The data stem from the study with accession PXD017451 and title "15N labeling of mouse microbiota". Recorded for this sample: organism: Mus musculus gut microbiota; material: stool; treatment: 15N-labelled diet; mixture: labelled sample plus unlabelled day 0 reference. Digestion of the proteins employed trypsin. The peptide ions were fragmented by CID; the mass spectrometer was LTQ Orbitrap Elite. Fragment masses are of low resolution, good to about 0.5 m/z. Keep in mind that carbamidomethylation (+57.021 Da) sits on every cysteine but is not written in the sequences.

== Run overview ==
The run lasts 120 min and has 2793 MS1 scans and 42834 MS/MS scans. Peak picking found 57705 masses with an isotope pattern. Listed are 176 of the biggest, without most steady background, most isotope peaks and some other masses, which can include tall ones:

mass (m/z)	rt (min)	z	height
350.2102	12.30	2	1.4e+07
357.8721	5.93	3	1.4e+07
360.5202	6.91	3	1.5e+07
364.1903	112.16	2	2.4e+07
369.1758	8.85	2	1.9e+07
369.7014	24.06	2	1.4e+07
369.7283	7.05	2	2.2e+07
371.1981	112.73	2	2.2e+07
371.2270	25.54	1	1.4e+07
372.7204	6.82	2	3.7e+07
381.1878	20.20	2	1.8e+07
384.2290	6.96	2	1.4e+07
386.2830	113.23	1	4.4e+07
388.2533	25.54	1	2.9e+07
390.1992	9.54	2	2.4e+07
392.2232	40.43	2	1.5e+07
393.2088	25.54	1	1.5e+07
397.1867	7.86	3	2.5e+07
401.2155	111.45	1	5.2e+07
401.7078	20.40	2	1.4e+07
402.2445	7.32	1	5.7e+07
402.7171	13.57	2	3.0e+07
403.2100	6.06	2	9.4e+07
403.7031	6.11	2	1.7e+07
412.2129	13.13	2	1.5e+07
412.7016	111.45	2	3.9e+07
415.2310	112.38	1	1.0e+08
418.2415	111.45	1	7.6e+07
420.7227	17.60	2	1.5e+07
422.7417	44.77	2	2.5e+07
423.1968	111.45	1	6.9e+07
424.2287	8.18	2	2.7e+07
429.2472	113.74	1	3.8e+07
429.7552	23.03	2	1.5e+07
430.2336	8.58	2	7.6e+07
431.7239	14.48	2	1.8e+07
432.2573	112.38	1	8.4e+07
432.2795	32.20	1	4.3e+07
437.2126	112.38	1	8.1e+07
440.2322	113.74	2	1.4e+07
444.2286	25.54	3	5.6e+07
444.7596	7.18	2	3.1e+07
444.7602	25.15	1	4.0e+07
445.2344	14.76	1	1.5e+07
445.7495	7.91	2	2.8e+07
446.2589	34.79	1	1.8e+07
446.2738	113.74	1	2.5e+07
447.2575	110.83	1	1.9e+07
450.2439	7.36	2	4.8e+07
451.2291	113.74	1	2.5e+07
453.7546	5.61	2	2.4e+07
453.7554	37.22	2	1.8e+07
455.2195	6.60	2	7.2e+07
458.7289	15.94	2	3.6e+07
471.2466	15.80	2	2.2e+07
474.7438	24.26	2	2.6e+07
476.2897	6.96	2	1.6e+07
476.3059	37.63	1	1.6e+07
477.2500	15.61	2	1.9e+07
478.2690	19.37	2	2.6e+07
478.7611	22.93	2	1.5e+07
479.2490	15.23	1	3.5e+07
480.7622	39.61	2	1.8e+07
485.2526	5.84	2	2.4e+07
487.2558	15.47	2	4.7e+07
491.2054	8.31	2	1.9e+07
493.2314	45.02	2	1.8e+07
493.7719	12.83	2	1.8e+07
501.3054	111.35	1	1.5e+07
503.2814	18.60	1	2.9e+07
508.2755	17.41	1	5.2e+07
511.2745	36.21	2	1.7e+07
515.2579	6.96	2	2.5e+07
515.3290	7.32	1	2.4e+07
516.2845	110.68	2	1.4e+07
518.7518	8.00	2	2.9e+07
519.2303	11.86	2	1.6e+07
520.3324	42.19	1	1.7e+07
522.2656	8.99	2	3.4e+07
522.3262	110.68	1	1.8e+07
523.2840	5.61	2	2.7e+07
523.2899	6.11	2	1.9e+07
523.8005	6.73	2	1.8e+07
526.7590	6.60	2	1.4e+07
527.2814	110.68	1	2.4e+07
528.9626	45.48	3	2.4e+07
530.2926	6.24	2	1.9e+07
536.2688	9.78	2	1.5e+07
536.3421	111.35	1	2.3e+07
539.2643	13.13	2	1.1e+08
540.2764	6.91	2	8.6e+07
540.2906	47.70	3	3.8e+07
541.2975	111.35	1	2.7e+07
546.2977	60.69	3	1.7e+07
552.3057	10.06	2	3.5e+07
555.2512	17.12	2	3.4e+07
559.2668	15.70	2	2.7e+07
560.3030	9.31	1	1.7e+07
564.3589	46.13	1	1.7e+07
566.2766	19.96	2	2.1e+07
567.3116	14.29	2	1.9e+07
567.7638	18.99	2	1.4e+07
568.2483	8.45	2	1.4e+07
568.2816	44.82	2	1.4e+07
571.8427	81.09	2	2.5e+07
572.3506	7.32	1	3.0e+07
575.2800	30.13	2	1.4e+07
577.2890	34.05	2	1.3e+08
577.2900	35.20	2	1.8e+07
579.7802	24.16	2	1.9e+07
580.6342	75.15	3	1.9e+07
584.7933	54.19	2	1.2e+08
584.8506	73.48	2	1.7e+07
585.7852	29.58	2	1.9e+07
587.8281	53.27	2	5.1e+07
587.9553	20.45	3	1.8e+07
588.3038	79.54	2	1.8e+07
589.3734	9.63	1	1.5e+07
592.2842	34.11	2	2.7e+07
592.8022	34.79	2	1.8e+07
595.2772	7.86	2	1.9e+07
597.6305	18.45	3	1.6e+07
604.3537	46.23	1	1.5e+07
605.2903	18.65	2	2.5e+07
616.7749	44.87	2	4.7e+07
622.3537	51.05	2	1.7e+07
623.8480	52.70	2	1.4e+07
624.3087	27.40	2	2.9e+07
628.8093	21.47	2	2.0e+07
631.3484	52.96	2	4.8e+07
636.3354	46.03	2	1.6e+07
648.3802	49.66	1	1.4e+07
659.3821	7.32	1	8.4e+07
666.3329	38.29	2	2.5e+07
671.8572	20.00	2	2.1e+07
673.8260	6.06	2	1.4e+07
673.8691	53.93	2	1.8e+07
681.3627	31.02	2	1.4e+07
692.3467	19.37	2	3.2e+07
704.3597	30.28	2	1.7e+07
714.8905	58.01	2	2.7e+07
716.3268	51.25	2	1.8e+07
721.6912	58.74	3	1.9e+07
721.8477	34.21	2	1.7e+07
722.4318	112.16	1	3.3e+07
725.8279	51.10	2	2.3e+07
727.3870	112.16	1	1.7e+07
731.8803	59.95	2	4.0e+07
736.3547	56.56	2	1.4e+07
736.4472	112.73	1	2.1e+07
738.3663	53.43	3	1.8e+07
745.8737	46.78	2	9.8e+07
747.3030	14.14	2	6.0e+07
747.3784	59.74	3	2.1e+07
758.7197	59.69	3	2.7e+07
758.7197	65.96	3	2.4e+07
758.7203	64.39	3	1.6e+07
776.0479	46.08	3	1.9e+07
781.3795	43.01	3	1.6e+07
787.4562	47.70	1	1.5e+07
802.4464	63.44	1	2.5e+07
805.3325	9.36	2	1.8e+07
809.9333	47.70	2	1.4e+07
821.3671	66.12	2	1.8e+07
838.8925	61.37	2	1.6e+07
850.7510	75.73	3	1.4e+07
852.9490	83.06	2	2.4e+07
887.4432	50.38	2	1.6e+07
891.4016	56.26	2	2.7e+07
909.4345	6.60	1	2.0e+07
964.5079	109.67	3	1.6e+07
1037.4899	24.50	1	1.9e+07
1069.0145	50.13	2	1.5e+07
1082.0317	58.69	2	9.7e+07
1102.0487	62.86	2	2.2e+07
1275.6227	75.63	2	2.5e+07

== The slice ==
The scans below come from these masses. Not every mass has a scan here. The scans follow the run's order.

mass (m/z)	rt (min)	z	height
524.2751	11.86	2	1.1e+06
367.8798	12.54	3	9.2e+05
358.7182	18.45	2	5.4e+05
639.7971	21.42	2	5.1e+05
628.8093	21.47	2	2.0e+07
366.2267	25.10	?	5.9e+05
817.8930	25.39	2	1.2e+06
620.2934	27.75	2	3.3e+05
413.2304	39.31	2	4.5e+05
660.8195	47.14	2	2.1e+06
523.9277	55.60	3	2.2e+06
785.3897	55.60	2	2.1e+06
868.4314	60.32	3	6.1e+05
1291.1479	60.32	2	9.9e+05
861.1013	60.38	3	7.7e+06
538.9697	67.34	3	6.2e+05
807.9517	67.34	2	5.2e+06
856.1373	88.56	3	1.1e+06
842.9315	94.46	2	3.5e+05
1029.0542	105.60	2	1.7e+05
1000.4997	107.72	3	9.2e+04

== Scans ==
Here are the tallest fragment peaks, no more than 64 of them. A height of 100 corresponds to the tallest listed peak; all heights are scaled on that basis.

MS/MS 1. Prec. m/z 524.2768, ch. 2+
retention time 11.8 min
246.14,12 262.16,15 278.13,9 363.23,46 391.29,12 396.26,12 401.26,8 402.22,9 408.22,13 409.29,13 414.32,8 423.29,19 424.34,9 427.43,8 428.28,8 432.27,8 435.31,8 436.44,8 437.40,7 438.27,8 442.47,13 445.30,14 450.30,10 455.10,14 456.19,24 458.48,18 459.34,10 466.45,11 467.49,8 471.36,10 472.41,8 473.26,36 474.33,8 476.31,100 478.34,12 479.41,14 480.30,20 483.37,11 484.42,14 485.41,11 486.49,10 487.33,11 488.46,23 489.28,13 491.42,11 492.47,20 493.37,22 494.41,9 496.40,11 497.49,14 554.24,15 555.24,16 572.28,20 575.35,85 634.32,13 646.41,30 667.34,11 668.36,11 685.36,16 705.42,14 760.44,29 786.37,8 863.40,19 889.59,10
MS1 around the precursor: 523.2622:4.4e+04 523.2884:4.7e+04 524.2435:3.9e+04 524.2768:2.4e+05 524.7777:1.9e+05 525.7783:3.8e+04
Matched peaks:
ion	m/z
y(2)	262.16
y(3)	363.23
b(4)	402.22
b(5)-NH3	456.19
b(5)	473.26
b(5) isotope	474.33
y(4)	476.31
b(6)-H2O	554.24
b(6)-NH3	555.24
b(6)	572.28
y(5)	575.35
y(6)	646.41
b(7)-H2O	667.34
b(7)-NH3	668.36
b(7)	685.36
y(7)	760.44
b(8)	786.37
y(8)	889.59
Proposed sequence: ASENAVLTSR
Estimated confidence: confident
Other candidates: none close

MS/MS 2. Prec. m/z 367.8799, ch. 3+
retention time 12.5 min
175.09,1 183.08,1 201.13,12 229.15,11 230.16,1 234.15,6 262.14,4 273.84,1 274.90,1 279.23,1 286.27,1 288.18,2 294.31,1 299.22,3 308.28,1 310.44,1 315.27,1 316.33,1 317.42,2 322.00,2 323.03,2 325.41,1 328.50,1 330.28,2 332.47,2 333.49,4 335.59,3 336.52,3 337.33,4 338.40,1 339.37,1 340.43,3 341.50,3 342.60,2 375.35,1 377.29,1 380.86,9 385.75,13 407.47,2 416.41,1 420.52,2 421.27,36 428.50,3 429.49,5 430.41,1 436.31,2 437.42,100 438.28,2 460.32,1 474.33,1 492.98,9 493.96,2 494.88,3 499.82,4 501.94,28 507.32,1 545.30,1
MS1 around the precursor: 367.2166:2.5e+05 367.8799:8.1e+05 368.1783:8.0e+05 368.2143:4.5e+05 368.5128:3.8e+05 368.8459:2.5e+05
Matched peaks:
ion	m/z
a(2)	201.13
b(2)	229.15
y(2)	288.18
y(5)++	337.33
y(6)++	380.86
y(7)++	437.42
y(8)-H2O++	492.98
y(8)++	501.94
Proposed sequence: VELSKEQIR
Estimated confidence: possible
Other candidates: VEISKEQIR [possible]
These differ only by I and L, which have the same mass.

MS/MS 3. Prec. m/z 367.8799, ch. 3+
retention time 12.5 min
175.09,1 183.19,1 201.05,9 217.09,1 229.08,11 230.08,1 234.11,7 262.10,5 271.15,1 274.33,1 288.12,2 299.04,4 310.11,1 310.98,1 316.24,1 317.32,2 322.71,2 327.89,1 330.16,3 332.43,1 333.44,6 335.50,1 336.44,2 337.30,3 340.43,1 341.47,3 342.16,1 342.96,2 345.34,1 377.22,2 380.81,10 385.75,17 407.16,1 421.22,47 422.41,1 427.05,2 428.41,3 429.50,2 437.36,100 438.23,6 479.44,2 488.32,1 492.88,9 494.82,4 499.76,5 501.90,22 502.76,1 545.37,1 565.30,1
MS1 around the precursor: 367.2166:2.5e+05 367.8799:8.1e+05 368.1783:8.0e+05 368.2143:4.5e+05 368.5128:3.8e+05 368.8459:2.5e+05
Matched peaks:
ion	m/z
a(2)	201.05
b(2)	229.08
y(5)++	337.30
y(6)++	380.81
y(7)++	437.36
y(8)-H2O++	492.88
y(8)++	501.90
Proposed sequence: VELSKEQIR
Estimated confidence: possible
Other candidates: VEISKEQIR [possible]
These differ only by I and L, which have the same mass.

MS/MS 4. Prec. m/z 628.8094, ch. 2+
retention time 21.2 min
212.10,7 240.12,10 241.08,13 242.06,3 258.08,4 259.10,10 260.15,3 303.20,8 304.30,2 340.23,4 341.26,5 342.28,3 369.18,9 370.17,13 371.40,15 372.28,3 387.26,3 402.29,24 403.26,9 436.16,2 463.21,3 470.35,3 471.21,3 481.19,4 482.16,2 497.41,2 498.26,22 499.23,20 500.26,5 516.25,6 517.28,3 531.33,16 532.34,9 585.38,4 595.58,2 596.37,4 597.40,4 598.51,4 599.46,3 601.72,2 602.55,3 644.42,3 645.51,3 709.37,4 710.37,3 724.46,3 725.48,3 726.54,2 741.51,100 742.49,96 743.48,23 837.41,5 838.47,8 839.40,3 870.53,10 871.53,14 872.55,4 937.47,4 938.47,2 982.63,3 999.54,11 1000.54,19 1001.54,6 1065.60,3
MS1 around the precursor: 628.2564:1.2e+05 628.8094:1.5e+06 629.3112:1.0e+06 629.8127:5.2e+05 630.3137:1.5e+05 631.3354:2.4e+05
Matched peaks:
ion	m/z
b(2)-H2O	240.12
b(2)-NH3	241.08
b(2)	258.08
y(2)	303.20
b(3)-H2O	369.18
b(3)-NH3	370.17
y(6)++	371.40
b(3)	387.26
y(3)	402.29
b(4)-H2O	498.26
b(4)	516.25
y(4)	531.33
y(5)	644.42
b(6)-NH3	709.37
y(6)-NH3	724.46
y(6)	741.51
b(7)-H2O	837.41
b(7)-NH3	838.47
b(7)-NH3 isotope	839.40
y(7)	870.53
b(8)-NH3	937.47
b(8)-NH3 isotope	938.47
y(8)	999.54
b(9)-NH3	1065.60
Proposed sequence: QEEEPLEVQR
Estimated confidence: confident
Other candidates: none close

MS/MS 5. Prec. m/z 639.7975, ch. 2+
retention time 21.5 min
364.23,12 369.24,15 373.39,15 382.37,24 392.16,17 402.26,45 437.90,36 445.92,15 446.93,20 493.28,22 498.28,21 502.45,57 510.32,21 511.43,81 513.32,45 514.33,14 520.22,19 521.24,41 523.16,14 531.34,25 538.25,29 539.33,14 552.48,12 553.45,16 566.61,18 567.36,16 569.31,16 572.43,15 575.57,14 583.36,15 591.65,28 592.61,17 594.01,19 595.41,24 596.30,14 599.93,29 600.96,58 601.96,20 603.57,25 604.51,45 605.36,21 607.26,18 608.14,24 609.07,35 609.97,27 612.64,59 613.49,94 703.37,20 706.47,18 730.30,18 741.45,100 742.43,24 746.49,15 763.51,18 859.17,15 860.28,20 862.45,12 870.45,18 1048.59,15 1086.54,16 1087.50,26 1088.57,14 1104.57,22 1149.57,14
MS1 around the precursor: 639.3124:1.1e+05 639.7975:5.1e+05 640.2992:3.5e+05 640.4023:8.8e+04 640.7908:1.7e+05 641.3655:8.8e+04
Matched peaks: no ion series assigned
Proposed sequence: not identified

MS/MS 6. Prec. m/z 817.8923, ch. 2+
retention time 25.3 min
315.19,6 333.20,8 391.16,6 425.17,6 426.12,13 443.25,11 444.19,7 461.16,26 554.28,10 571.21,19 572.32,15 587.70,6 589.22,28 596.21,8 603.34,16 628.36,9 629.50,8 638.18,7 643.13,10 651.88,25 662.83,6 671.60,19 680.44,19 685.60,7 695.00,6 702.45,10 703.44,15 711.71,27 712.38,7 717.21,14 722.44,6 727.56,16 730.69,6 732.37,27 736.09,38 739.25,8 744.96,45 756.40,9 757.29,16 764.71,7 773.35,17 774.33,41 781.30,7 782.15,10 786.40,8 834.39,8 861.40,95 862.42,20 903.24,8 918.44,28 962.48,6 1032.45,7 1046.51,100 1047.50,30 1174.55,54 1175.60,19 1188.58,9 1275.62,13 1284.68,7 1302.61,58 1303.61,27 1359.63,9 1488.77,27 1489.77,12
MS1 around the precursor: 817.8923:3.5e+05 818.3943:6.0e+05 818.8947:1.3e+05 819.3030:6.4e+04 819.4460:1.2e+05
Matched peaks:
ion	m/z
y(3)-H2O	315.19
y(3)	333.20
y(4)	461.16
y(5)-H2O	571.21
y(5)	589.22
b(5)	603.34
y(11)++	638.18
b(11)++	651.88
b(12)++	680.44
y(12)++	711.71
y(6)	717.21
b(6)	732.37
b(13)++	744.96
y(7)-NH3	757.29
y(7)	774.33
b(7)	861.40
b(7) isotope	862.42
y(8)	903.24
b(8)	918.44
y(9)	1032.45
b(9)	1046.51
b(9) isotope	1047.50
b(10)	1174.55
b(10) isotope	1175.60
y(10)	1188.58
y(11)	1275.62
b(11)-H2O	1284.68
b(11)	1302.61
b(11) isotope	1303.61
b(12)	1359.63
b(13)	1488.77
b(13) isotope	1489.77
Proposed sequence: VLFSREEGQQQGEQ
Estimated confidence: confident
Other candidates: none close

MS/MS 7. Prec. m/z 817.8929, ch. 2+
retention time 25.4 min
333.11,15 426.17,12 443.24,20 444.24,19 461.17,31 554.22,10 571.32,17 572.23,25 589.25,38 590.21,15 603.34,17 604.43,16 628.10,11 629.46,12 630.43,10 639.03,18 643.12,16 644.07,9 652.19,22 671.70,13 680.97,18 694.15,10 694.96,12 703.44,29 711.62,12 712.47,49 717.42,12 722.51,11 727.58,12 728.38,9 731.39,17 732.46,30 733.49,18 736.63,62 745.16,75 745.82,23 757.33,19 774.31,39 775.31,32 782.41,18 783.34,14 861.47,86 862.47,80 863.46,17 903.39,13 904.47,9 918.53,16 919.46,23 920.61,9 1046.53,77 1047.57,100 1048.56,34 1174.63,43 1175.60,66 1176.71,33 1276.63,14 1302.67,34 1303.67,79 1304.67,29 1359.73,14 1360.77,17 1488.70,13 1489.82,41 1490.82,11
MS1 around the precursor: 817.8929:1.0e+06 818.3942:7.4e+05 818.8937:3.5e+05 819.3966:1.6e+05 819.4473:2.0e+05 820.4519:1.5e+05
The same precursor as scan 6 and at about the same time. The peaks in common include that scan's b(13), b(13)++, y(3), y(4), y(5), y(6), y(7) and y(8).
Matched peaks:
ion	m/z
y(3)	333.11
y(4)-H2O	443.24
y(4)	461.17
y(5)-H2O	571.32
y(5)-NH3	572.23
y(5)	589.25
y(5) isotope	590.21
b(5)	603.34
y(11)-H2O++	629.46
y(6)	717.42
b(6)	732.46
b(6) isotope	733.49
b(13)++	745.16
y(7)-NH3	757.33
y(7)	774.31
b(7)	861.47
y(8)	903.39
y(8) isotope	904.47
b(8)	918.53
b(9)	1046.53
b(10)	1174.63
b(11)	1302.67
b(12)	1359.73
b(13)	1488.70
Proposed sequence: VLFSREEGQQQGEQ
Estimated confidence: confident
Other candidates: none close

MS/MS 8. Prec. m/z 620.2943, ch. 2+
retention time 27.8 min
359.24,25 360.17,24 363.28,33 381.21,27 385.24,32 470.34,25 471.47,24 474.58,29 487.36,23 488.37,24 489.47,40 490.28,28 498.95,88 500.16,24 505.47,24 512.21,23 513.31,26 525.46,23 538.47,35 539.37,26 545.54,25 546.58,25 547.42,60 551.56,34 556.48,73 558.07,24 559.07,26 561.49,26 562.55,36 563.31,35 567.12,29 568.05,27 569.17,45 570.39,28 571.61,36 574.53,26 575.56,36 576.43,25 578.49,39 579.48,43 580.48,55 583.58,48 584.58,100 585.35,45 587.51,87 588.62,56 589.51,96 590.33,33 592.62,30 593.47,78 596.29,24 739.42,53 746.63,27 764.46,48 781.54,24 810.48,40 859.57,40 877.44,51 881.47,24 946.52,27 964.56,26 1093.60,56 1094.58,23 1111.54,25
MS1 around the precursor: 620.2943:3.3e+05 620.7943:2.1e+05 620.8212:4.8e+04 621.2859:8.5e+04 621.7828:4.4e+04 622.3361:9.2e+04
Matched peaks: no ion series assigned
Proposed sequence: none found

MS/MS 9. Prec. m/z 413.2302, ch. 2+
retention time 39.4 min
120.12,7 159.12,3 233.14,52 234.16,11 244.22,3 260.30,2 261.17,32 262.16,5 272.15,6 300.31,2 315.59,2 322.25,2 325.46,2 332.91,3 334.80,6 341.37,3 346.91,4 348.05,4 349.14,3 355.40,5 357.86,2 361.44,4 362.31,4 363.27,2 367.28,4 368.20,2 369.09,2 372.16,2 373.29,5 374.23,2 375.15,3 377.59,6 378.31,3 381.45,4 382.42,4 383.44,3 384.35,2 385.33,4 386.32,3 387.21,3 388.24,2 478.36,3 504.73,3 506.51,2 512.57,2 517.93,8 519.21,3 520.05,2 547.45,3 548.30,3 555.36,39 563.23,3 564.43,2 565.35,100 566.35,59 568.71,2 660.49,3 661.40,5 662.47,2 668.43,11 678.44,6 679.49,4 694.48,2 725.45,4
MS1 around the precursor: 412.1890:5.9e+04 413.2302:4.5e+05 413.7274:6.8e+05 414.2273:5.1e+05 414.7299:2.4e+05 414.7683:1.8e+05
Matched peaks:
ion	m/z
a(2)	233.14
y(2)	260.30
b(2)	261.17
y(3)-H2O	373.29
y(4)	478.36
y(5)	565.35
y(6)-H2O	660.49
y(6)	678.44
Proposed sequence: FLSSMIK
Estimated confidence: confident
Other candidates: none close

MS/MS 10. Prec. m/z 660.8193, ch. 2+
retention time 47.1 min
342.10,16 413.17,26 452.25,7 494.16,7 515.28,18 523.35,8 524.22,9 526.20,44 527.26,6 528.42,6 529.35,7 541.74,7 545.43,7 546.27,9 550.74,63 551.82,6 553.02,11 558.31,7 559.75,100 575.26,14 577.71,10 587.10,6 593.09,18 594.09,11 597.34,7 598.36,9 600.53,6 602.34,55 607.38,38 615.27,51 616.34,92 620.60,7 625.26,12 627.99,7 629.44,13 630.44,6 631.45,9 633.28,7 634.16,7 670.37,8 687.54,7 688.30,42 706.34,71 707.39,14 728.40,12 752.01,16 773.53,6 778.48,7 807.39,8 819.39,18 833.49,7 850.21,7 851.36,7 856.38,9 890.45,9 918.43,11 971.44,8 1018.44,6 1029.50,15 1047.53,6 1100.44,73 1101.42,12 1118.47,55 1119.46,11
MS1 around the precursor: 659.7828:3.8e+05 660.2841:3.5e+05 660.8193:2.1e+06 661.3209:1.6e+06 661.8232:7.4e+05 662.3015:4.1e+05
Matched peaks:
ion	m/z
b(9)++	524.22
b(10)++	559.75
b(5)-H2O	575.26
y(6)-H2O	597.34
y(6)	615.27
b(11)++	616.34
b(6)-H2O	688.30
b(6)	706.34
b(6) isotope	707.39
y(7)	728.40
y(8)	856.38
a(8)	890.45
b(8)	918.43
y(9)	971.44
b(9)-H2O	1029.50
b(9)	1047.53
b(10)-H2O	1100.44
b(10)	1118.47
b(10) isotope	1119.46
Proposed sequence: EGYDKLPDEALA
Estimated confidence: confident
Other candidates: none close

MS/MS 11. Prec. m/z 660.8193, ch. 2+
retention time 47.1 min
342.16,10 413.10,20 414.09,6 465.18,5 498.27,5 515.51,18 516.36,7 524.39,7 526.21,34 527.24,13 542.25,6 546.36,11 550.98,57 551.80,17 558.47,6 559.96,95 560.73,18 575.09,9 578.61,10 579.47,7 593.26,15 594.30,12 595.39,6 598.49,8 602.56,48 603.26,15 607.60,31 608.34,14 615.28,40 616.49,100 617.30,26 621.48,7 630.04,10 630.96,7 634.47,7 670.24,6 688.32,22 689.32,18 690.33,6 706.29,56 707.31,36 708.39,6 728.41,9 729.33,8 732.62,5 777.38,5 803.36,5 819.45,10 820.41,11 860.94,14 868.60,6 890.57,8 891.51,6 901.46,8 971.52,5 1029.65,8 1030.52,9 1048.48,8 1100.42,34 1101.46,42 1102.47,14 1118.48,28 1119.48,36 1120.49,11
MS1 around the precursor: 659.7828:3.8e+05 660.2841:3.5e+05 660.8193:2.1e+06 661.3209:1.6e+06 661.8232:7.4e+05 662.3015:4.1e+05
The same precursor as scan 10 and at about the same time. Recurring here: that scan's b(6), b(10), b(10)++, b(11)++, y(6), y(7) and y(9).
Matched peaks:
ion	m/z
b(4)	465.18
b(10)++	559.96
b(5)-H2O	575.09
b(5)	593.26
y(6)	615.28
b(11)++	616.49
b(6)-H2O	688.32
b(6)	706.29
y(7)	728.41
b(7)	803.36
b(8)-NH3	901.46
y(9)	971.52
b(9)-NH3	1030.52
b(10)-H2O	1100.42
b(10)	1118.48
Proposed sequence: EGYDKLPDEALA
Estimated confidence: confident
Other candidates: none close

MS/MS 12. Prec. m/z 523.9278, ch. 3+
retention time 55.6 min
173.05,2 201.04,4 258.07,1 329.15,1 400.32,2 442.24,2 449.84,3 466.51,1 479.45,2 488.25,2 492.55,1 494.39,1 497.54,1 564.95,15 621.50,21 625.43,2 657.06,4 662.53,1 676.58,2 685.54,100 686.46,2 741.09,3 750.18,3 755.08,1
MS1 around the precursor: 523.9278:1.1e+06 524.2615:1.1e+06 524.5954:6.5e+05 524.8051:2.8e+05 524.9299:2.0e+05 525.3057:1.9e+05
Matched peaks:
ion	m/z
a(2)	173.05
b(2)	201.04
b(3)	258.07
b(4)	329.15
y(6)++	400.32
b(5)	442.24
y(7)++	449.84
y(9)++	564.95
y(10)++	621.50
b(12)-H2O++	625.43
y(11)++	657.06
y(12)-H2O++	676.58
y(12)++	685.54
y(13)-H2O++	741.09
y(13)++	750.18
Proposed sequence: AEGALTEVHDMLQR
Estimated confidence: confident
Other candidates: none close

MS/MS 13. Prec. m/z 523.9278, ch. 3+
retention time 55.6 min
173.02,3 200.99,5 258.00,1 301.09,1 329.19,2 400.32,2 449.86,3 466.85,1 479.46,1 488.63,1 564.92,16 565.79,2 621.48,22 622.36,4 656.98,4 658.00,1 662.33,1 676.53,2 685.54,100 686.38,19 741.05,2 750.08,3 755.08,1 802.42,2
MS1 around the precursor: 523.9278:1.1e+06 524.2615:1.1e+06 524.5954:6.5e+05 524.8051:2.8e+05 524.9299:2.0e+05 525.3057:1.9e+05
The same precursor as scan 12 and at about the same time. The peaks in common include that scan's b(2), y(7)++, y(9)++, y(10)++, y(11)++, y(12)++ and y(13)++.
Matched peaks:
ion	m/z
a(2)	173.02
b(2)	200.99
y(7)++	449.86
y(9)++	564.92
y(10)++	621.48
y(11)++	656.98
y(12)-H2O++	676.53
y(12)++	685.54
y(13)-H2O++	741.05
y(13)++	750.08
Proposed sequence: AEGALTEVHDMLQR
Estimated confidence: confident
Other candidates: none close

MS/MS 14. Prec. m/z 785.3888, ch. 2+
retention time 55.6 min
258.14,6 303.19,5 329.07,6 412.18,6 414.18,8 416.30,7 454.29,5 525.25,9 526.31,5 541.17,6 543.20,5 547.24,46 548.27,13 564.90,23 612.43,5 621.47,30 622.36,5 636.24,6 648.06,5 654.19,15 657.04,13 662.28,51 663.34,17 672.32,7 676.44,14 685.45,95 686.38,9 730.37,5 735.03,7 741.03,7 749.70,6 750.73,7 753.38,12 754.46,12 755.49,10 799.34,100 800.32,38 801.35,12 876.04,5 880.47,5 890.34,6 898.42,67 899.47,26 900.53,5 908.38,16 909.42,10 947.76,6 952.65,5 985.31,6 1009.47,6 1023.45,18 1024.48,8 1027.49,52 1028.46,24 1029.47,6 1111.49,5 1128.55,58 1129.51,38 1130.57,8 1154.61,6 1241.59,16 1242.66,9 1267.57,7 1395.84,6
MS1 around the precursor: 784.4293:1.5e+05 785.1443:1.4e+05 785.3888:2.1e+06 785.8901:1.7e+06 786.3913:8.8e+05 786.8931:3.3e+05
The same neutral mass as scan 12, in a different charge state and at about the same time. The peaks in common include scan 12's b(3), b(4), y(9)++, y(10)++, y(11)++ and y(12)++.
Matched peaks:
ion	m/z
b(3)	258.14
y(2)	303.19
b(4)	329.07
a(5)	414.18
y(3)	416.30
b(6)-H2O	525.25
b(6)	543.20
y(4)	547.24
y(4) isotope	548.27
y(9)++	564.90
y(10)++	621.47
b(7)-H2O	654.19
y(11)++	657.04
y(5)	662.28
y(5) isotope	663.34
b(7)	672.32
y(12)-H2O++	676.44
y(12)++	685.45
b(8)-H2O	753.38
y(6)	799.34
y(6) isotope	800.32
b(9)-H2O	890.34
y(7)	898.42
y(7) isotope	899.47
b(9)	908.38
b(9) isotope	909.42
y(8)-H2O	1009.47
b(10)	1023.45
b(10) isotope	1024.48
y(8)	1027.49
y(8) isotope	1028.46
y(9)-NH3	1111.49
y(9)	1128.55
y(9) isotope	1129.51
b(11)	1154.61
y(10)	1241.59
y(10) isotope	1242.66
b(12)	1267.57
Proposed sequence: AEGALTEVHDMLQR
Estimated confidence: confident
Other candidates: none close

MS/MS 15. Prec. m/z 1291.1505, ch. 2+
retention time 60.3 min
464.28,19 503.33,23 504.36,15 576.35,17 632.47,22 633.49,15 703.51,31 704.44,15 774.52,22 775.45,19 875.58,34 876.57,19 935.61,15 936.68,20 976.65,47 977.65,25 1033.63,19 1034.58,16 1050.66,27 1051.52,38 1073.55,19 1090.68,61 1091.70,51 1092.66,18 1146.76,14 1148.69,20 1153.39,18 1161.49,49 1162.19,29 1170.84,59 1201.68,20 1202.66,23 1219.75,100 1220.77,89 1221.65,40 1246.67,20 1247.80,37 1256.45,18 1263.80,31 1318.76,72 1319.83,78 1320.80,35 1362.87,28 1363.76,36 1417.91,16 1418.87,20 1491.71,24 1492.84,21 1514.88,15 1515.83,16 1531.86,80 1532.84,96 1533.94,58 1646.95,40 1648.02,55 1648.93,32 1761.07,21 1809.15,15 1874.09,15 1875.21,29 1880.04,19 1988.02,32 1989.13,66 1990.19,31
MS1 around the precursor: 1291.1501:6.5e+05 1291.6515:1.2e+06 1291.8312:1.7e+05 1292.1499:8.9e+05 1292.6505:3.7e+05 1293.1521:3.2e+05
Matched peaks:
ion	m/z
y(4)	503.33
b(5)-H2O	576.35
y(5)	632.47
y(6)	703.51
y(6) isotope	704.44
y(7)	774.52
y(8)	875.58
y(8) isotope	876.57
b(8)	935.61
y(9)	976.65
y(9) isotope	977.65
b(9)-NH3	1033.63
b(9)	1050.66
y(19)++	1051.52
y(10)-NH3	1073.55
y(10)	1090.68
y(10) isotope	1091.70
b(10)-H2O	1146.76
y(11)-H2O	1201.68
y(11)-NH3	1202.66
y(11)	1219.75
y(11) isotope	1220.77
b(11)-NH3	1246.67
b(11)	1263.80
y(12)	1318.76
b(12)	1362.87
y(13)	1417.91
y(14)-NH3	1514.88
y(14)-NH3 isotope	1515.83
y(14)	1531.86
y(14) isotope	1532.84
y(15)	1646.95
y(17)	1874.09
y(18)	1988.02
Proposed sequence: LEHTINNLDNVVENTTAAESQIR
Estimated confidence: confident
Other candidates: none close

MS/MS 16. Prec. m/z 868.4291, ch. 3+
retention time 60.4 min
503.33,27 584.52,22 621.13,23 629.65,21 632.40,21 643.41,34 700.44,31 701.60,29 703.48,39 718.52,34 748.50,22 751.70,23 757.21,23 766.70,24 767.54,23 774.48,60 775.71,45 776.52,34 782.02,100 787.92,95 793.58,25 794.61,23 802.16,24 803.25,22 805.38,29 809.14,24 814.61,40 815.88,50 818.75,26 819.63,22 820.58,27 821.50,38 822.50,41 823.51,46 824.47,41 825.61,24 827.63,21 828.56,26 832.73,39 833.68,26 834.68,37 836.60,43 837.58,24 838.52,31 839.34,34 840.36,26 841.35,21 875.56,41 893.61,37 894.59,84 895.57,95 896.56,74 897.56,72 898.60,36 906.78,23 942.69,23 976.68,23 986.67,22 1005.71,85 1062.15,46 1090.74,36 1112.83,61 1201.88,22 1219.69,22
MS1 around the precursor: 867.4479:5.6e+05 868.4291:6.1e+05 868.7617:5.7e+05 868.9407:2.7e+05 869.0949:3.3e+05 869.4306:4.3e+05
Against scan 15, this peptide measures about 21.98 Da heavier. Shared peaks include scan 15's y(4), y(5), y(6), y(7), y(8), y(9), y(10) and y(11). Shifted by that mass, divided by the ion's charge: scan 15's y(19)++ to 1062.15.
Matched peaks:
ion	m/z
y(4)	503.33
y(5)	632.40
b(11)++	643.41
y(6)	703.48
b(13)-H2O++	748.50
y(14)++	766.70
y(7)	774.48
y(21)+++	787.92
b(7)-NH3 or b(14)-H2O++	805.38
b(14)++	814.61
b(7)	822.50
y(8)	875.56
y(9)	976.68
b(18)++	986.67
y(18)++	1005.71
y(19)++	1062.15
y(10)	1090.74
y(20)++	1112.83
y(11)	1219.69
Proposed sequence: LEHTINNLDNVVENTTAAESQIR + a sodium ion in place of a proton (+21.982 Da) (site open)
Estimated confidence: probable
Other candidates: none close

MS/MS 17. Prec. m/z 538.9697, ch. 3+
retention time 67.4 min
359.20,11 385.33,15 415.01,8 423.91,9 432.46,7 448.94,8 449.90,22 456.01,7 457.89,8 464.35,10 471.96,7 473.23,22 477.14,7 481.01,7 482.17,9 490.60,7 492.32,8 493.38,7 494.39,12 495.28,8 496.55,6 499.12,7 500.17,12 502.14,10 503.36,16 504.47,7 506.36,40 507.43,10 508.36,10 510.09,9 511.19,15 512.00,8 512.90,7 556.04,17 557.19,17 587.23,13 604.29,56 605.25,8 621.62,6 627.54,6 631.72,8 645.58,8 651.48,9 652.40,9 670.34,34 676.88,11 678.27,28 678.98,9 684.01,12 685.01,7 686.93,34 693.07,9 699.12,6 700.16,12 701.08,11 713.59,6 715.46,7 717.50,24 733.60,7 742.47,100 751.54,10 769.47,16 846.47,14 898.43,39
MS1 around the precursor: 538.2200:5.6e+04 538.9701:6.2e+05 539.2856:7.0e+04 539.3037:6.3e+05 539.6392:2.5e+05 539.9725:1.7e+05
Matched peaks:
ion	m/z
y(6)++	359.20
b(7)++	385.33
y(7)++	423.91
b(8)++	449.90
y(8)++	473.23
b(9)++	506.36
b(5)	557.19
y(5)-NH3	587.23
y(5)	604.29
y(5) isotope	605.25
b(6)	670.34
b(12)++ or y(12)-H2O++	678.27
y(6)	717.50
b(13)++	742.47
y(13)++	751.54
b(7)	769.47
y(7)	846.47
b(8)	898.43
Proposed sequence: LQESVIVEISKEQI
Estimated confidence: confident
Other candidates: none close

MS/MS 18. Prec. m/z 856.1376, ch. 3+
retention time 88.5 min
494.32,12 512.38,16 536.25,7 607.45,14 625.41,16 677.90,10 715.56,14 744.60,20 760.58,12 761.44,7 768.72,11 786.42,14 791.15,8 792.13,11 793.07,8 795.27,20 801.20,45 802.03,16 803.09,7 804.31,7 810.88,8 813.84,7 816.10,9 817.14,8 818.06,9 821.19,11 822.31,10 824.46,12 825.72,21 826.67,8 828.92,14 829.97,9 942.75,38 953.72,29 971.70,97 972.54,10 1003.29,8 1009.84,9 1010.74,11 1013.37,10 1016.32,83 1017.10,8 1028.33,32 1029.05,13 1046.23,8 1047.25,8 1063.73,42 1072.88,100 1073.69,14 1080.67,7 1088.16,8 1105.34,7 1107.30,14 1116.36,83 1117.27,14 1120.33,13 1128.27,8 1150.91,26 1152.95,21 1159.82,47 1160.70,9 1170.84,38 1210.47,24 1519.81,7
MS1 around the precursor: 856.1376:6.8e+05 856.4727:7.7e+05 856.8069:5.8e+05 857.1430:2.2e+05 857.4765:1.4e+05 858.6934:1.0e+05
Matched peaks:
ion	m/z
b(5)-H2O	494.32
b(5)	512.38
y(5)	536.25
b(6)-H2O	607.45
b(6)	625.41
b(18)+++	677.90
b(19)+++	715.56
b(15)++	825.72
b(17)++	942.75
y(17)++	971.70
b(18)++	1016.32
y(18)++	1028.33
b(10) or y(19)++	1063.73
b(19)++	1072.88
b(20)-H2O++	1107.30
b(20)++	1116.36
y(20)++	1120.33
b(21)-H2O++	1150.91
b(21)++	1159.82
y(21)++	1170.84
b(22)++	1210.47
Proposed sequence: LITLAIPVNKPGRFESFFLSSTE
Estimated confidence: confident
Other candidates: none close

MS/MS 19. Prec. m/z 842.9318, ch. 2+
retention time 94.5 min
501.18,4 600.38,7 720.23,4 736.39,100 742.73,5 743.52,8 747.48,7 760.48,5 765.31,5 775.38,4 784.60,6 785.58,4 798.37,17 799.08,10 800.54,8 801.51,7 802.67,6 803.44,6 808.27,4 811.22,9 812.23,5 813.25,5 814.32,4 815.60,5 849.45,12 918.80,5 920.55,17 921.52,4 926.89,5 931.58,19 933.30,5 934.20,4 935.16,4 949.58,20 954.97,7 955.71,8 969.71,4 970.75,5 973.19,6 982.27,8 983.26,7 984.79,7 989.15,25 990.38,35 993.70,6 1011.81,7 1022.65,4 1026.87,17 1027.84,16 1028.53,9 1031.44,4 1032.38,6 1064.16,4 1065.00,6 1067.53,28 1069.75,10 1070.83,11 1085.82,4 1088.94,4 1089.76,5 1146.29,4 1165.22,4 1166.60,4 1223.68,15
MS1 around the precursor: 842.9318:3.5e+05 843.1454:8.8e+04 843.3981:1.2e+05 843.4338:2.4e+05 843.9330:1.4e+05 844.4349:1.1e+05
Matched peaks:
ion	m/z
b(7)-H2O	600.38
y(6)	736.39
b(8)-H2O	747.48
y(7)	849.45
y(8)	920.55
b(10)-H2O	931.58
b(10)	949.58
b(11)-H2O	1028.53
y(9)	1067.53
y(10)	1166.60
y(11)	1223.68
Proposed sequence: SFGGIGVFAIPEMGRF
Estimated confidence: confident
Other candidates: none close

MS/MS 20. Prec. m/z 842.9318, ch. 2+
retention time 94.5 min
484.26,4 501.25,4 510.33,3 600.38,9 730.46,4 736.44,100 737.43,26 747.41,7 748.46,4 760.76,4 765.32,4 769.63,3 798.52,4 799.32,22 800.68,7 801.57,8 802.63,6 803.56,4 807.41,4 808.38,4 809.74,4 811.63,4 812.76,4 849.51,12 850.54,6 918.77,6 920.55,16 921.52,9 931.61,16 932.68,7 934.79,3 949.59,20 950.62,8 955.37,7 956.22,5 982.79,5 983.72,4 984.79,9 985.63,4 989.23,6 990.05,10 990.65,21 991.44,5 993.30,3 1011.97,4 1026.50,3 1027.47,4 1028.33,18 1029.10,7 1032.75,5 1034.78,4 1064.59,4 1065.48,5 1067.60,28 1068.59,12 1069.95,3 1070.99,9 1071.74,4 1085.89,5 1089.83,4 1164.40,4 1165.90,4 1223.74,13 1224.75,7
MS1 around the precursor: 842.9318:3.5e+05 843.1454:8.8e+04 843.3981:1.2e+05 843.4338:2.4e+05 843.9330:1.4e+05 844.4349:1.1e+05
The same precursor as scan 19 and at about the same time. Recurring here: that scan's b(10), y(6), y(7), y(8), y(9) and y(11).
Matched peaks:
ion	m/z
b(6)-H2O	501.25
y(4)	510.33
b(7)-H2O	600.38
y(6)	736.44
y(6) isotope	737.43
b(8)-H2O	747.41
b(8)-H2O isotope	748.46
y(7)	849.51
y(7) isotope	850.54
y(8)	920.55
y(8) isotope	921.52
b(10)-H2O	931.61
b(10)-H2O isotope	932.68
b(10)	949.59
b(10) isotope	950.62
y(9)	1067.60
y(9) isotope	1068.59
y(11)	1223.74
y(11) isotope	1224.75
Proposed sequence: SFGGIGVFAIPEMGRF
Estimated confidence: confident
Other candidates: none close

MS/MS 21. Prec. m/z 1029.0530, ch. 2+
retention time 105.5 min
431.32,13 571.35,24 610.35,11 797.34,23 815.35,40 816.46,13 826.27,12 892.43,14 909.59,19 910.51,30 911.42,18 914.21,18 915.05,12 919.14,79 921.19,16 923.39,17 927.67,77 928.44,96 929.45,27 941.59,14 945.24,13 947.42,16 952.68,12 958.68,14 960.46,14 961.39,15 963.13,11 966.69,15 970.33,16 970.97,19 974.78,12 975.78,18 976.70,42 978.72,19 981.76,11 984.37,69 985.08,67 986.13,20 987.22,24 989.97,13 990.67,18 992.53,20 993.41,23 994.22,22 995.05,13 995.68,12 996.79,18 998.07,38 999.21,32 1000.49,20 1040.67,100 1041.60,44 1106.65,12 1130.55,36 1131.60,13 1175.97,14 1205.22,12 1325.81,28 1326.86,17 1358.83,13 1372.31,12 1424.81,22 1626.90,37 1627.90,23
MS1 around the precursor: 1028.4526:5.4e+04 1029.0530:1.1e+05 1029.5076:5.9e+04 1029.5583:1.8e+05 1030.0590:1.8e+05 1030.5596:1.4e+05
Matched peaks:
ion	m/z
b(4)	431.32
a(6)	571.35
b(8)-NH3	797.34
b(9)-H2O	909.59
b(9)-NH3	910.51
b(9)-NH3 isotope	911.42
b(9)	927.67
b(10)	1040.67
b(10) isotope	1041.60
y(10)	1130.55
y(10) isotope	1131.60
y(15)	1626.90
y(15) isotope	1627.90
Proposed sequence: GFLLPASQIIPTAEETWLA
Estimated confidence: unlikely
Other candidates: none close

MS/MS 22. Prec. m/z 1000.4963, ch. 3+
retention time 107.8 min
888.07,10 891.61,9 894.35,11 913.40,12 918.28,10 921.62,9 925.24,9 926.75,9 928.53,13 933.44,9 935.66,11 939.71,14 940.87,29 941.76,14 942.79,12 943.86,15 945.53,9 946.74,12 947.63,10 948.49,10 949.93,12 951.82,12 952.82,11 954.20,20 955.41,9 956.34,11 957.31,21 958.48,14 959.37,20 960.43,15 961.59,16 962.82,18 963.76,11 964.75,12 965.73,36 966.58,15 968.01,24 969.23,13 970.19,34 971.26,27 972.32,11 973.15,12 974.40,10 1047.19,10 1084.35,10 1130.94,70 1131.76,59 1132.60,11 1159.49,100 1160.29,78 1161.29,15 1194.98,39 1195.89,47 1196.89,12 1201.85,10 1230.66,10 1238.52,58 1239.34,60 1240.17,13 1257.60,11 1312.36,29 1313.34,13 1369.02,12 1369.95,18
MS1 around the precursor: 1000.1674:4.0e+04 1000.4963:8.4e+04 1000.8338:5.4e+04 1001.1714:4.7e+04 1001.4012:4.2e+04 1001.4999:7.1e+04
Matched peaks:
ion	m/z
y(7)	913.40
y(20)++	1130.94
y(21)++	1159.49
y(22)++	1194.98
y(23)++	1238.52
Proposed sequence: VYNFSAGPAVLPEEVLKEAADEMLDYK isolated at M+1
Estimated confidence: possible
Other candidates: none close

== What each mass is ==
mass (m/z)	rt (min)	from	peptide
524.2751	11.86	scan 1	ASENAVLTSR
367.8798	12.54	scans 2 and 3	VELSKEQIR (I or L uncertain)
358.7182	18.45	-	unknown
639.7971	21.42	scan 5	unknown
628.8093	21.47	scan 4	QEEEPLEVQR
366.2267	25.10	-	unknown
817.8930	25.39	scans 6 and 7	VLFSREEGQQQGEQ
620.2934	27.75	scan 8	unknown
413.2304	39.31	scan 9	FLSSMIK
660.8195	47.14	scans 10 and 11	EGYDKLPDEALA
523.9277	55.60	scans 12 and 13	AEGALTEVHDMLQR
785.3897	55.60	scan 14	AEGALTEVHDMLQR
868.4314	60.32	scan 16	LEHTINNLDNVVENTTAAESQIR plus a sodium ion in place of a proton (+21.982 Da), site not determined
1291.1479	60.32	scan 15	LEHTINNLDNVVENTTAAESQIR
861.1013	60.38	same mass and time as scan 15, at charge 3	LEHTINNLDNVVENTTAAESQIR
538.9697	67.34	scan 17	LQESVIVEISKEQI
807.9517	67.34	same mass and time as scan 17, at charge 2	LQESVIVEISKEQI
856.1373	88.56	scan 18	LITLAIPVNKPGRFESFFLSSTE
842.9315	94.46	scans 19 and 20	SFGGIGVFAIPEMGRF
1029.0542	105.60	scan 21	GFLLPASQIIPTAEETWLA (only a guess)
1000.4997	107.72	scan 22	VYNFSAGPAVLPEEVLKEAADEMLDYK isolated at M+1 (uncertain)